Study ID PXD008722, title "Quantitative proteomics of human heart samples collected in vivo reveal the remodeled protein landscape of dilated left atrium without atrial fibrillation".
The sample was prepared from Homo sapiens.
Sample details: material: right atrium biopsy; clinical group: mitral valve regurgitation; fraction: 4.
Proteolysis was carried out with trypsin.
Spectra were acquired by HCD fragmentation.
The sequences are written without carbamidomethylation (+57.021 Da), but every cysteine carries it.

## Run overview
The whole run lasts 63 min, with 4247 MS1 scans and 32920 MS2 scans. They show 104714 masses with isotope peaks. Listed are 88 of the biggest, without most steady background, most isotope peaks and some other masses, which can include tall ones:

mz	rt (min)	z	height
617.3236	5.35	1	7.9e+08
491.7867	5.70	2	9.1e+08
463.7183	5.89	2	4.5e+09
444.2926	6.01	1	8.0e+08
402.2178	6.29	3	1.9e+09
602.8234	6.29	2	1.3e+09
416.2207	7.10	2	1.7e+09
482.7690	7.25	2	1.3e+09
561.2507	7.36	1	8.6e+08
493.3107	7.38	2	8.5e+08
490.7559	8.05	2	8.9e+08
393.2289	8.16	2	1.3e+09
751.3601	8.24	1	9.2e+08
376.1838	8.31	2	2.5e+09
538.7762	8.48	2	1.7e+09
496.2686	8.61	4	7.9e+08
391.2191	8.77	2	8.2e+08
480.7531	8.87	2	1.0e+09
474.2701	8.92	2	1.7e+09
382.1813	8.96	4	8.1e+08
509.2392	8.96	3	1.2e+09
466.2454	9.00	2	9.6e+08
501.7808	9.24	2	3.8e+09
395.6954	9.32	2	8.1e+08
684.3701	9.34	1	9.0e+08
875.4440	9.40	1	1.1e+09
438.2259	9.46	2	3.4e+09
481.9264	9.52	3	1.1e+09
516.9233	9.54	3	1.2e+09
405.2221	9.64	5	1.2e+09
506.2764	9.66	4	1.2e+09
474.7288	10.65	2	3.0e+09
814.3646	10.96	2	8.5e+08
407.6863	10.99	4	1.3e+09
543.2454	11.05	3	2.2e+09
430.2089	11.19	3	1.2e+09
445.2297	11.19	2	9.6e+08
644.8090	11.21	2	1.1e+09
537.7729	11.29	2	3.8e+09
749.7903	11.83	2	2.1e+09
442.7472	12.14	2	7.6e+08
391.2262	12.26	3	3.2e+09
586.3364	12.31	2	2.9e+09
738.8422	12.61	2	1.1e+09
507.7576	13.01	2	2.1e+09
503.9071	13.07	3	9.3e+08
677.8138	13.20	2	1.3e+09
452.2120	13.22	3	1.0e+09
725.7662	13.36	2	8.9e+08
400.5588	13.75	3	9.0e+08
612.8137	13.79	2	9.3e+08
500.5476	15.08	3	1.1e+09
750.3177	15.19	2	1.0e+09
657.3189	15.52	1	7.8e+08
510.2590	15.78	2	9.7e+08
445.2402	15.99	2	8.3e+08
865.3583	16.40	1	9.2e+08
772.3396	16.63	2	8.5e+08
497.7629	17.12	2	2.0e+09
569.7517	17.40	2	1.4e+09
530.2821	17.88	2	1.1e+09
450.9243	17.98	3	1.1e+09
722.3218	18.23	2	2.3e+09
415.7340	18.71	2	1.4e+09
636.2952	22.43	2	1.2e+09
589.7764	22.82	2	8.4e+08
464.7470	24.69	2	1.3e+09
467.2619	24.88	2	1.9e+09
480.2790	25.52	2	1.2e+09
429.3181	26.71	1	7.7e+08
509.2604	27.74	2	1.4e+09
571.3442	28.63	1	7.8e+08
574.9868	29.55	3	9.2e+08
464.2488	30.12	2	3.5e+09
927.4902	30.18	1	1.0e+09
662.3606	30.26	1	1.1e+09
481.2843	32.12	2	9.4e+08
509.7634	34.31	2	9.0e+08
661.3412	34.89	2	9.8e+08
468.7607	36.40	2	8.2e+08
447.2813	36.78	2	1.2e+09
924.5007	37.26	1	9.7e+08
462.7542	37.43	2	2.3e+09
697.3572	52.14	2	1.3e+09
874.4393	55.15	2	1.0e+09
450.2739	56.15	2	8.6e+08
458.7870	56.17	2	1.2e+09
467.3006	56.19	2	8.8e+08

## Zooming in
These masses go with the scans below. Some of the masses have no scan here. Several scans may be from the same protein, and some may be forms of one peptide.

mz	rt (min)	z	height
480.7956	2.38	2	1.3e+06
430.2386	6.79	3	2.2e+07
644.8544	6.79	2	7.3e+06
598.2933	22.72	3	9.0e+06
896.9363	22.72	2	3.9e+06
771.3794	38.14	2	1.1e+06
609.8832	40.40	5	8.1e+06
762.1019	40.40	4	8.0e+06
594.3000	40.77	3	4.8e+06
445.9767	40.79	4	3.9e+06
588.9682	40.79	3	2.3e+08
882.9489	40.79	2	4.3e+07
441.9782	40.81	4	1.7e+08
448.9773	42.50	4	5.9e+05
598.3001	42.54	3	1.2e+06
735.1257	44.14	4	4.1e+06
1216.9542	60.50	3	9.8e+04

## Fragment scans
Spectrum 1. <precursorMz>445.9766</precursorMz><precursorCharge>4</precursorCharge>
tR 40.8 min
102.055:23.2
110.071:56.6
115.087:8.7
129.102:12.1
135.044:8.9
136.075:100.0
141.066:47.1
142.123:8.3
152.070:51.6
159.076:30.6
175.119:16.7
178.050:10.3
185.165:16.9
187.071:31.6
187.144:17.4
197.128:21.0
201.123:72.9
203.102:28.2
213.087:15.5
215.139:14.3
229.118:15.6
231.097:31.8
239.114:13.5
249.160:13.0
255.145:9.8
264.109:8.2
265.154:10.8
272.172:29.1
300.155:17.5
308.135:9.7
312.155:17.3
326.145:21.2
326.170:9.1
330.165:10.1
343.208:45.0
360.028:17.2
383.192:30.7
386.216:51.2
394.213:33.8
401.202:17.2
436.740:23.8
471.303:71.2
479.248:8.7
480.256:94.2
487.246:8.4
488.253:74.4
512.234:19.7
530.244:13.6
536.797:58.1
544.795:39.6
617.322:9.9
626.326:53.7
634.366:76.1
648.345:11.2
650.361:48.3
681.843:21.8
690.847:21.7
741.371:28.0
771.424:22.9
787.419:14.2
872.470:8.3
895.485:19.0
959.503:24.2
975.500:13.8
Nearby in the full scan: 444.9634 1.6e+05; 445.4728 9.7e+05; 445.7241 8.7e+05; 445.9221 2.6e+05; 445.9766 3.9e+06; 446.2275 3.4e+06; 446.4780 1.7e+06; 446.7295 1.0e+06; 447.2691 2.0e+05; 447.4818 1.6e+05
Proposed sequence: no peptide assigned

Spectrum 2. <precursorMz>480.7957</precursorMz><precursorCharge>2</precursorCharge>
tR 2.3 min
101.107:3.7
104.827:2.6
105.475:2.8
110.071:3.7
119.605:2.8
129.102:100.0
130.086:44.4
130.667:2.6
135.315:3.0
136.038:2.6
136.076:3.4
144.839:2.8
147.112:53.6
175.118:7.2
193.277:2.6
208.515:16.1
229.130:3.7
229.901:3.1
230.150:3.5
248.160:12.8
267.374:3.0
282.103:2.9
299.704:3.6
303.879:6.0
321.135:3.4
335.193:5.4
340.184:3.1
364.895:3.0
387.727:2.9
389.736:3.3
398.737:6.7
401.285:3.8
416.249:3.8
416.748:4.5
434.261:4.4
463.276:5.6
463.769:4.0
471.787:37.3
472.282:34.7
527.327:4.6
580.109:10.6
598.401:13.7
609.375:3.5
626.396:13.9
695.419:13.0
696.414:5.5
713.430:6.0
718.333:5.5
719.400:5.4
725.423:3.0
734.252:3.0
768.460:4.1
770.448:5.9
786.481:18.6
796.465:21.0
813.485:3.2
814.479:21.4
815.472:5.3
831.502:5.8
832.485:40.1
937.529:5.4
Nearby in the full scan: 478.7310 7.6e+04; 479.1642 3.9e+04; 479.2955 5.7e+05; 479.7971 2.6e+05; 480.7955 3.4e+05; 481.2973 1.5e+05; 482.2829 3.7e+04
Proposed sequence: KLREVSTK
Confidence: secure, 99%
Marked peaks: 101.11 a1 | 129.10 y1-H2O | 130.09 y1-NH3 | 147.11 y1 | 230.15 y2-H2O | 248.16 y2 | 335.19 y3 | 398.74 b7-H2O++ | 416.25 y4-H2O | 416.75 y7++ | 434.26 y4 | 471.79 precursor-H2O++ | 472.28 precursor-NH3++ | 527.33 b4 | 598.40 a5 | 609.38 b5-NH3 | 626.40 b5 | 695.42 b6-H2O | 713.43 b6 | 719.40 y6 | 786.48 a7 | 796.47 b7-H2O | 814.48 b7 | 832.49 y7

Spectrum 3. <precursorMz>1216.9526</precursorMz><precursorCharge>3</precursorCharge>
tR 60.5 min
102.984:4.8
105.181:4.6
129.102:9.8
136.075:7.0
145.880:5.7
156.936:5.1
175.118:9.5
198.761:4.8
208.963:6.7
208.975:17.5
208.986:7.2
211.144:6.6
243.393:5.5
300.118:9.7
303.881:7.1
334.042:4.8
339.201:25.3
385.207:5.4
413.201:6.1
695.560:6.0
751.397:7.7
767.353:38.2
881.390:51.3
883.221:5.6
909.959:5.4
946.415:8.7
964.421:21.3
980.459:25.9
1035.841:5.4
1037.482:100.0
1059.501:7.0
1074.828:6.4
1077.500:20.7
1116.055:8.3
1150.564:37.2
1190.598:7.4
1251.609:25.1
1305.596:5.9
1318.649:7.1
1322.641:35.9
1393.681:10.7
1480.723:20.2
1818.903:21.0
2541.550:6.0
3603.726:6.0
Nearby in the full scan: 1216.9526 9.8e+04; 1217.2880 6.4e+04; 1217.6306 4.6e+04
Proposed sequence: TEAVFSEEALIQVPSDIPLQSAATLGVNPCTAYR selected as M+1
Confidence: probable, 90%
Marked peaks: 136.08 imm Y | 175.12 y1 | 211.14 int. IP | 300.12 int. PSD | 339.20 int. PLQ | 413.20 int. PSDI | 767.35 y6 | 881.39 y7 | 909.96 y17++ | 946.42 b9-H2O | 964.42 b9 | 980.46 y8 | 1037.48 y9 | 1059.50 b10-H2O | 1077.50 b10 | 1116.06 y21++ | 1150.56 y10 | 1190.60 b11 | 1251.61 y11 | 1318.65 b12 | 1322.64 y12 | 1393.68 y13 | 1480.72 y14 | 1818.90 y17

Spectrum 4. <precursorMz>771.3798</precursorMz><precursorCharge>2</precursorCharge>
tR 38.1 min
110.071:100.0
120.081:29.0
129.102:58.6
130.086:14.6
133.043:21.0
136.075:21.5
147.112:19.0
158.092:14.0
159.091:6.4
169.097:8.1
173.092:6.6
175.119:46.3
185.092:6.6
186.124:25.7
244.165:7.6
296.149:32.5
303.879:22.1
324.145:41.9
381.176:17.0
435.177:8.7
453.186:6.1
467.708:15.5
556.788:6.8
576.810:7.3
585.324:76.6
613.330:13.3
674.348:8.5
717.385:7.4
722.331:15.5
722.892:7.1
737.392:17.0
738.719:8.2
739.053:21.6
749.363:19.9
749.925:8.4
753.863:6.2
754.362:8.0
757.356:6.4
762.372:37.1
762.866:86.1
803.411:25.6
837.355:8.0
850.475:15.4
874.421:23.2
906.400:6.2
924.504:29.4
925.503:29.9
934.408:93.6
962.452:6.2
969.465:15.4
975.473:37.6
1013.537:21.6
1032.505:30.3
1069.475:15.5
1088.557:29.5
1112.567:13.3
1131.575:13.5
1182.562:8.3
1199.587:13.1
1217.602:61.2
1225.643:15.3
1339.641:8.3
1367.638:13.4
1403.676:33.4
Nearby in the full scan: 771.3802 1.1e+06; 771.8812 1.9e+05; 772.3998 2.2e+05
Proposed sequence: CPDRYLTYLNAR
Confidence: secure, 99%
Marked peaks: 133.04 a1 | 136.08 imm Y | 158.09 y1-NH3 | 175.12 y1 | 576.81 y9-NH3++ | 585.32 y9++ | 737.39 y6 | 762.37 precursor-H2O++ | 762.87 precursor-NH3++ | 850.48 y7 | 1013.54 y8 | 1069.48 b8 | 1182.56 b9 | 1339.64 a11 | 1367.64 b11

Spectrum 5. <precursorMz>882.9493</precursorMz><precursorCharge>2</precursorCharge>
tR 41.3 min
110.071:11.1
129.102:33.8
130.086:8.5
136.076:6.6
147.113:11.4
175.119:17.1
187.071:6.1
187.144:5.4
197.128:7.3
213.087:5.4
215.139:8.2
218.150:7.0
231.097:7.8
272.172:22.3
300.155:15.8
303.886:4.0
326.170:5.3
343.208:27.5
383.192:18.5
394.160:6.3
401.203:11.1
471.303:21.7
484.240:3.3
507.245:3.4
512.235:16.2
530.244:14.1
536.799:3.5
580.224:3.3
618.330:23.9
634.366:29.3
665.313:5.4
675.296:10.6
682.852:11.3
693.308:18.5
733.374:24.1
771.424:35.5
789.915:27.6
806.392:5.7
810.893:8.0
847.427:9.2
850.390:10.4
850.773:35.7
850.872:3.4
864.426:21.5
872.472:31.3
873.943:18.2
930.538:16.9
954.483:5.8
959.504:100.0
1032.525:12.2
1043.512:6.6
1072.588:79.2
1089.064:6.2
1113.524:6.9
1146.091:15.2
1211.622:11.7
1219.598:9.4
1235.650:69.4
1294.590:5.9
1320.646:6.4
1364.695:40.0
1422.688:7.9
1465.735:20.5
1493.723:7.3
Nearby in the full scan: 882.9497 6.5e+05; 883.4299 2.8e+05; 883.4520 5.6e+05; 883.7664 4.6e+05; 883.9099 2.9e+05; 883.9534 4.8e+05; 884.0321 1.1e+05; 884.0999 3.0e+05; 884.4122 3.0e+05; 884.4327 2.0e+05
Proposed sequence: ADLTEYLSTHYKAPR
Confidence: secure, 99%
Marked peaks: 110.07 imm H | 136.08 imm Y | 175.12 y1 | 187.07 b2 | 187.14 int. LT-CO | 197.13 int. LT-H2O | 213.09 int. TE-H2O | 215.14 int. LT | 231.10 int. TE | 272.17 y2 | 300.16 b3 | 343.21 y3 | 383.19 b4-H2O | 394.16 int. TEY | 401.20 b4 | 471.30 y4 | 507.25 int. LTEY | 512.24 b5-H2O | 530.24 b5 | 536.80 y9++ | 618.33 y10++ | 634.37 y5 | 665.31 a6 | 675.30 b6-H2O | 682.85 y11++ | 693.31 b6 | 733.37 y12++ | 771.42 y6 | 789.92 y13++ | 806.39 b7 | 847.43 y14++ | 872.47 y7 | 873.94 precursor-H2O++ | 959.50 y8 | 1072.59 y9 | 1113.52 b10-H2O | 1235.65 y10 | 1294.59 b11 | 1364.70 y11 | 1422.69 b12 | 1465.74 y12 | 1493.72 b13

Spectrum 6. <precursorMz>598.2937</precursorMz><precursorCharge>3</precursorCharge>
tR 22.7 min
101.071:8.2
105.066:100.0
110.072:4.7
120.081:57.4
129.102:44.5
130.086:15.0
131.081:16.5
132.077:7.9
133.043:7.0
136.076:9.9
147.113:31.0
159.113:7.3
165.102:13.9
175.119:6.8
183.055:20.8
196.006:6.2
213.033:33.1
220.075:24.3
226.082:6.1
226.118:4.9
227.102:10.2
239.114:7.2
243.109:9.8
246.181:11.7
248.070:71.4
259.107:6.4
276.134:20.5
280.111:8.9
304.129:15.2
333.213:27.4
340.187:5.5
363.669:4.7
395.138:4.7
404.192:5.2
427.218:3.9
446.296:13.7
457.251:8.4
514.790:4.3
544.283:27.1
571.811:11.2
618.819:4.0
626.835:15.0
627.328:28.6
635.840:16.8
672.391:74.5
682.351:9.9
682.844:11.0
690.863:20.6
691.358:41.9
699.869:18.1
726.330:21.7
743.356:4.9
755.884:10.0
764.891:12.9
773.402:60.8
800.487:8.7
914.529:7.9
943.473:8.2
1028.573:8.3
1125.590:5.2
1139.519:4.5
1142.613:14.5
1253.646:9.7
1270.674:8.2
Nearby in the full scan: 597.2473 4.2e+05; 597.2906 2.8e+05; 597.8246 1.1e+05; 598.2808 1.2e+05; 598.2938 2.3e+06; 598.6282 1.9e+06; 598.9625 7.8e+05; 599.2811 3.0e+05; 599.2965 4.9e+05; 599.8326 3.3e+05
Proposed sequence: SCFQQNNNKPEISVK
Confidence: secure, 99%
Marked peaks: 101.07 imm Q | 120.08 imm F | 129.10 y1-H2O | 130.09 y1-NH3 | 133.04 imm C(cam) | 147.11 y1 | 220.08 a2 | 227.10 int. PE | 243.11 int. QN | 246.18 y2 | 248.07 b2 | 276.13 int. FQ | 333.21 y3 | 340.19 int. PEI | 395.14 b3 | 404.19 int. FQQ | 427.22 int. PEIS | 446.30 y4 | 514.79 y9++ | 571.81 y10++ | 626.84 y11-H2O++ | 627.33 y11-NH3++ | 635.84 y11++ | 672.39 y6 | 690.86 y12-H2O++ | 691.36 y12-NH3++ | 699.87 y12++ | 764.89 y13-NH3++ | 773.40 y13++ | 800.49 y7 | 914.53 y8 | 1028.57 y9 | 1125.59 y10-NH3 | 1142.61 y10 | 1253.65 y11-NH3 | 1270.67 y11

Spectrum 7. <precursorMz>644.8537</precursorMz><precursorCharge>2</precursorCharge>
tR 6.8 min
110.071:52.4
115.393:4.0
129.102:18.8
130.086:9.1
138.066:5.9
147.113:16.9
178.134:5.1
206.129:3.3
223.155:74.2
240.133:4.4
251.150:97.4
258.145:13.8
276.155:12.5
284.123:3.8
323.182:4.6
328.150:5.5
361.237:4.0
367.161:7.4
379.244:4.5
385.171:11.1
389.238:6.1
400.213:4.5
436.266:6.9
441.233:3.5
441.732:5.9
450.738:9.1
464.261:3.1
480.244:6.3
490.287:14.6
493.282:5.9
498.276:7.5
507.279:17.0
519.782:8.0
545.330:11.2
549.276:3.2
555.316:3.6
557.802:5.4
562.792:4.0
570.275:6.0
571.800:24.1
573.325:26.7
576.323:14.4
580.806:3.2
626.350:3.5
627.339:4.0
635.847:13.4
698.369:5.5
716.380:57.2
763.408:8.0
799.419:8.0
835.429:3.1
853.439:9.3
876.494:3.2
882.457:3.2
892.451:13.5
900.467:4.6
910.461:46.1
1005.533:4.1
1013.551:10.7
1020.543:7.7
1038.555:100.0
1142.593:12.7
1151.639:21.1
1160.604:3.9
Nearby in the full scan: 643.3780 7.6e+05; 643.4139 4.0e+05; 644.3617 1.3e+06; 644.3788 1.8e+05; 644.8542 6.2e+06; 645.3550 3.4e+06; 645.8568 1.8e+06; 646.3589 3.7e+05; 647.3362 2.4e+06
Proposed sequence: HLAQALEHLEK
Confidence: secure, 99%
Marked peaks: 110.07 imm H | 129.10 y1-H2O | 130.09 y1-NH3 | 147.11 y1 | 223.16 a2 | 251.15 b2 | 258.15 y2-H2O | 276.16 y2 | 389.24 y3 | 441.73 b8-H2O++ | 450.74 b8++ | 498.28 b9-H2O++ | 507.28 b9++ | 519.78 y9++ | 562.79 b10-H2O++ | 571.80 b10++ | 576.32 y10++ | 635.85 precursor-H2O++ | 763.41 b7 | 882.46 b8-H2O | 900.47 b8 | 1013.55 b9 | 1020.54 y9-H2O | 1038.56 y9 | 1142.59 b10 | 1151.64 y10

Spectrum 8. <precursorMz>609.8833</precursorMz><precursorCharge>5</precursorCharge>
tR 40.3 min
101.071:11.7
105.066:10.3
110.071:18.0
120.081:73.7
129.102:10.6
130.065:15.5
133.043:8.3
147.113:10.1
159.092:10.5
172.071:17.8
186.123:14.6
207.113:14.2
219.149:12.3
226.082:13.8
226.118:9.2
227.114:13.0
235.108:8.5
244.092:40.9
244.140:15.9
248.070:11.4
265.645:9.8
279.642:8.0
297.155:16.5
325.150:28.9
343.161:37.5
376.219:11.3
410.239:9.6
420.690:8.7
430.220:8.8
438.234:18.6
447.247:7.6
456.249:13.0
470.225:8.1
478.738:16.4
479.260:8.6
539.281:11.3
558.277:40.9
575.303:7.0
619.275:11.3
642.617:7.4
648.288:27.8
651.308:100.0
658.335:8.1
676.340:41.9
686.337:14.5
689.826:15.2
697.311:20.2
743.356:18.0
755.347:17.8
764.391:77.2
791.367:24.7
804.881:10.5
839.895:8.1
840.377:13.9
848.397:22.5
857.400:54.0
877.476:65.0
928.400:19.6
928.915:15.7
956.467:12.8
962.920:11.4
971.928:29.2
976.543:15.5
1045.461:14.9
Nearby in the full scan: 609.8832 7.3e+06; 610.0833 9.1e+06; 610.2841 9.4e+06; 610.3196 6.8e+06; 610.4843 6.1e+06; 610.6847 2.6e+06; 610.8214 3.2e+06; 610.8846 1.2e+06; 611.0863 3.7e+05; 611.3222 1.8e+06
Proposed sequence: SRWQQGNVFSCSVMHEALHN[+0.9840]HYTQK
Confidence: secure, 98%
Marked peaks: 101.07 imm Q | 110.07 imm H | 120.08 imm F | 129.10 y1-H2O | 133.04 imm C(cam) | 147.11 y1 | 159.09 imm W | 172.07 int. GN | 207.11 int. FS-CO | 226.12 y5+++ | 227.11 b2-NH3 | 235.11 int. FS | 244.14 b2 | 248.07 int. SC | 279.64 b4++ | 376.22 y3 | 420.69 b7-NH3++ | 430.22 b3 | 470.23 b8-NH3++ | 478.74 b8++ | 539.28 y4 | 558.28 b4 | 619.28 y15+++ | 648.29 y16+++ | 658.34 y5-H2O | 676.34 y5 | 686.34 b5 | 689.83 y11++ | 697.31 y17+++ | 743.36 b6 | 755.35 y12++ | 791.37 y6 | 804.88 y13++ | 840.38 b7-NH3 | 848.40 y14++ | 857.40 b7 | 956.47 b8 | 962.92 y16-H2O++ | 971.93 y16++ | 1045.46 y17++

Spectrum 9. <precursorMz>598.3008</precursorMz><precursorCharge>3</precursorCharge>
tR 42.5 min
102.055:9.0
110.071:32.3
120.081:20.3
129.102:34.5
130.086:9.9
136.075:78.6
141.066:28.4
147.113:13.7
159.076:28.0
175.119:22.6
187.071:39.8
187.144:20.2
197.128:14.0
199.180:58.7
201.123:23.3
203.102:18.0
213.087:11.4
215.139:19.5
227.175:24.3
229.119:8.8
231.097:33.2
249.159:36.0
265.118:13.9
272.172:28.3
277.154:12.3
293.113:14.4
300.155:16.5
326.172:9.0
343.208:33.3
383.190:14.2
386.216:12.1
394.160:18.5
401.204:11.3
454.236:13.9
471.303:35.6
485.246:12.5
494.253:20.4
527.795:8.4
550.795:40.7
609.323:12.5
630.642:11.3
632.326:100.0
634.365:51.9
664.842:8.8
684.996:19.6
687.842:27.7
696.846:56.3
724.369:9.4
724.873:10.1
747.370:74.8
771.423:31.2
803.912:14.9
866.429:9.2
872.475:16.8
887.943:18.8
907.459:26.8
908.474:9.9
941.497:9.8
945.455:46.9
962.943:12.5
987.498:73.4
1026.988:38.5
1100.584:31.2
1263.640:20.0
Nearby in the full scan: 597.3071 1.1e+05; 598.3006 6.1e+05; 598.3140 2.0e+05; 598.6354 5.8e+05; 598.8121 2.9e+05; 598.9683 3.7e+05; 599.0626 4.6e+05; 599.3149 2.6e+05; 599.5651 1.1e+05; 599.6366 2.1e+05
Compared with scan 5, the neutral mass is about 28.00 Da heavier. The peaks in common include scan 5's b4, y1, y2, y3, y4, y5, y6 and y7. Moved by the same mass, divided by the ion's charge: that scan's y8 to 987.50, y9 to 1100.58, y9++ to 550.80, y10 to 1263.64, y10++ to 632.33.
Proposed sequence: ADLTEYLS[+27.9949]THYKAPR
Confidence: probable, 90%
Marked peaks: 102.06 imm E | 110.07 imm H | 136.08 imm Y | 159.08 a2 | 175.12 y1 | 187.07 b2 | 187.14 int. LT-CO | 197.13 int. LT-H2O | 201.12 int. DL-CO | 203.10 int. TE-CO | 213.09 int. TE-H2O | 215.14 int. LT | 229.12 int. DL | 231.10 int. TE | 249.16 int. YL-CO | 265.12 int. EY-CO | 272.17 y2 | 277.15 int. YL | 293.11 int. EY | 300.16 b3 | 343.21 y3 | 383.19 b4-H2O | 386.22 y6++ | 394.16 int. TEY | 401.20 b4 | 471.30 y4 | 485.25 y8-H2O++ | 494.25 y8++ | 550.80 y9++ | 632.33 y10++ | 634.37 y5 | 687.84 y11-H2O++ | 696.85 y11++ | 747.37 y12++ | 771.42 y6 | 803.91 y13++ | 872.48 y7 | 987.50 y8 | 1100.58 y9 | 1263.64 y10

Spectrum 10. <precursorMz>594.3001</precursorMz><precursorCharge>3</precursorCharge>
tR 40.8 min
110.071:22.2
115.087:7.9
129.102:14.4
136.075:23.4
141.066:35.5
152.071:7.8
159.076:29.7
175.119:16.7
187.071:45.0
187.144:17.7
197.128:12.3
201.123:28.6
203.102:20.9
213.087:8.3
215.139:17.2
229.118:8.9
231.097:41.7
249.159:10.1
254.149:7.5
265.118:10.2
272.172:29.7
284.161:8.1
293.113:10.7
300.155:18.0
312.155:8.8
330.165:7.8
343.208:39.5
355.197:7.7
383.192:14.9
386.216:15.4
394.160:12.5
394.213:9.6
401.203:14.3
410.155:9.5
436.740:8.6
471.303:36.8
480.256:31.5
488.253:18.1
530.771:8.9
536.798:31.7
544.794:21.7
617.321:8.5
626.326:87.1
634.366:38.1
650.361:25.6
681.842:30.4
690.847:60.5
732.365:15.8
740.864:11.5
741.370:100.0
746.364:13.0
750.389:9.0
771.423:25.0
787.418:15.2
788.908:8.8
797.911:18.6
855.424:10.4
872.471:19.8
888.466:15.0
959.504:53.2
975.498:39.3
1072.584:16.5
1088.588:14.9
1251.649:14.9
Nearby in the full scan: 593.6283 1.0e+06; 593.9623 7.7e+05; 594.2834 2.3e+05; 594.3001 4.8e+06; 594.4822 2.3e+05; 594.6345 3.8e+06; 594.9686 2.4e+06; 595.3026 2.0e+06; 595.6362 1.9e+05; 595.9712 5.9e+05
Proposed sequence: ADLTEYLSTH[+15.9949]YKAPR
Confidence: uncertain, 40%
Marked peaks: 110.07 imm H | 136.08 imm Y | 159.08 a2 | 175.12 y1 | 187.07 b2 | 187.14 int. LT-CO | 197.13 int. LT-H2O | 201.12 int. LS | 203.10 int. TE-CO | 213.09 int. TE-H2O | 215.14 int. LT | 229.12 int. DL | 231.10 int. TE | 265.12 int. EY-CO | 272.17 y2 | 293.11 int. EY | 300.16 b3 | 312.16 int. DLT-H2O | 330.17 int. DLT | 343.21 y3 | 383.19 b4-H2O | 394.16 int. TEY | 394.21 y6++ | 401.20 b4 | 471.30 y4 | 488.25 y8++ | 544.79 y9++ | 617.32 y10-H2O++ | 626.33 y10++ | 634.37 y5 | 681.84 y11-H2O++ | 690.85 y11++ | 732.37 y12-H2O++ | 741.37 y12++ | 746.36 b13-H2O++ | 787.42 y6 | 788.91 y13-H2O++ | 797.91 y13++ | 855.42 y14++ | 888.47 y7 | 975.50 y8 | 1088.59 y9 | 1251.65 y10

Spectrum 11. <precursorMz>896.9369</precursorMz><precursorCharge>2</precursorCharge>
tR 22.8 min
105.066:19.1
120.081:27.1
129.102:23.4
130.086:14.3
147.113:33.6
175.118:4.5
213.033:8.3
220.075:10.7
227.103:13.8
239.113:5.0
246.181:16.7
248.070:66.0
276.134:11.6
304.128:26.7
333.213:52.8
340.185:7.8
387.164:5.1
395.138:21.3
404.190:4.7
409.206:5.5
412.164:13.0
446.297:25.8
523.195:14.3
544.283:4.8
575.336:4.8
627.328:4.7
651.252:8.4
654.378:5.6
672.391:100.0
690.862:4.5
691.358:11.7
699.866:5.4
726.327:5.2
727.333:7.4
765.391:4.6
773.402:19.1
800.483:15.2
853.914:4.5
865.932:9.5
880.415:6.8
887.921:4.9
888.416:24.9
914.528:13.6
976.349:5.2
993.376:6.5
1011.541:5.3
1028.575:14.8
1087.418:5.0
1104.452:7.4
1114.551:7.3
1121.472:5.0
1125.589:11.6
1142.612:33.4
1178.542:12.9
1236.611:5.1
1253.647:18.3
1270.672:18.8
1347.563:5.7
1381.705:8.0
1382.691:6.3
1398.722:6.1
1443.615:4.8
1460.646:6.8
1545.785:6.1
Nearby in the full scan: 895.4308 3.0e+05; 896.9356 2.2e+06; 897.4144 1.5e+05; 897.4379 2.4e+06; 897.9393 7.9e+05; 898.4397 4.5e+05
Same neutral mass as scan 6, in a different charge state and at about the same time. Shared peaks include that scan's y6, y7, y8, y9, y10, y11, y12++ and y13++.
Proposed sequence: SCFQQNNNKPEISVK
Confidence: secure, 99%
Marked peaks: 120.08 imm F | 129.10 y1-H2O | 130.09 y1-NH3 | 147.11 y1 | 220.08 a2 | 227.10 int. PE | 246.18 y2 | 248.07 b2 | 276.13 int. FQ | 333.21 y3 | 340.19 int. PEI | 395.14 b3 | 404.19 int. FQQ | 446.30 y4 | 523.20 b4 | 575.34 y5 | 627.33 y11-NH3++ | 651.25 b5 | 654.38 y6-H2O | 672.39 y6 | 690.86 y12-H2O++ | 691.36 y12-NH3++ | 699.87 y12++ | 773.40 y13++ | 800.48 y7 | 887.92 precursor-H2O++ | 888.42 precursor-NH3++ | 914.53 y8 | 976.35 b8-NH3 | 993.38 b8 | 1011.54 y9-NH3 | 1028.58 y9 | 1104.45 b9-NH3 | 1121.47 b9 | 1125.59 y10-NH3 | 1142.61 y10 | 1253.65 y11-NH3 | 1270.67 y11 | 1347.56 b11 | 1381.71 y12-NH3 | 1398.72 y12 | 1443.62 b12-NH3 | 1460.65 b12 | 1545.79 y13

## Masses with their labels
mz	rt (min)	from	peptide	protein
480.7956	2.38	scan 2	KLREVSTK	UTRN
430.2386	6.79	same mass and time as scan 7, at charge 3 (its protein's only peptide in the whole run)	HLAQALEHLEK	APC2 (rests on one peptide)
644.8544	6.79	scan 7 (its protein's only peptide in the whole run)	HLAQALEHLEK	APC2 (rests on one peptide)
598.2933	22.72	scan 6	SCFQQNNNKPEISVK	UTRN
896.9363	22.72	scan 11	SCFQQNNNKPEISVK	UTRN
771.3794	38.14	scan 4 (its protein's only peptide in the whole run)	CPDRYLTYLNAR	SLC44A2 (rests on one peptide)
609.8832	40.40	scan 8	SRWQQGNVFSCSVMHEALHN[+0.9840]HYTQK	Immunoglobulin gamma-1 heavy chain (P0DOX5) (or a close relative)
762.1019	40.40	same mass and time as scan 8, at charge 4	SRWQQGNVFSCSVMHEALHN[+0.9840]HYTQK	Immunoglobulin gamma-1 heavy chain (P0DOX5) (or a close relative)
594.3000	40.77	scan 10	ADLTEYLSTH[+15.9949]YKAPR (only a guess)	UQCRC1, if the peptide is right
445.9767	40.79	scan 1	unknown	-
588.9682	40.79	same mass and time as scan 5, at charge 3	ADLTEYLSTHYKAPR	UQCRC1
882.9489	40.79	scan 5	ADLTEYLSTHYKAPR	UQCRC1
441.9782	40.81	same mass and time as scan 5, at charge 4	ADLTEYLSTHYKAPR	UQCRC1
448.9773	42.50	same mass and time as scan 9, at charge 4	ADLTEYLS[+27.9949]THYKAPR	UQCRC1
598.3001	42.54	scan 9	ADLTEYLS[+27.9949]THYKAPR	UQCRC1
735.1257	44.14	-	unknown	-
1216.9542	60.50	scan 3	TEAVFSEEALIQVPSDIPLQSAATLGVNPCTAYR selected as M+1	MECR

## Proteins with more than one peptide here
- Scans 2, 6 and 11: 2 peptides of Utrophin (UTRN, P46939). These scans cover residues 1423-1430 and 3022-3036 of its 3433 residues.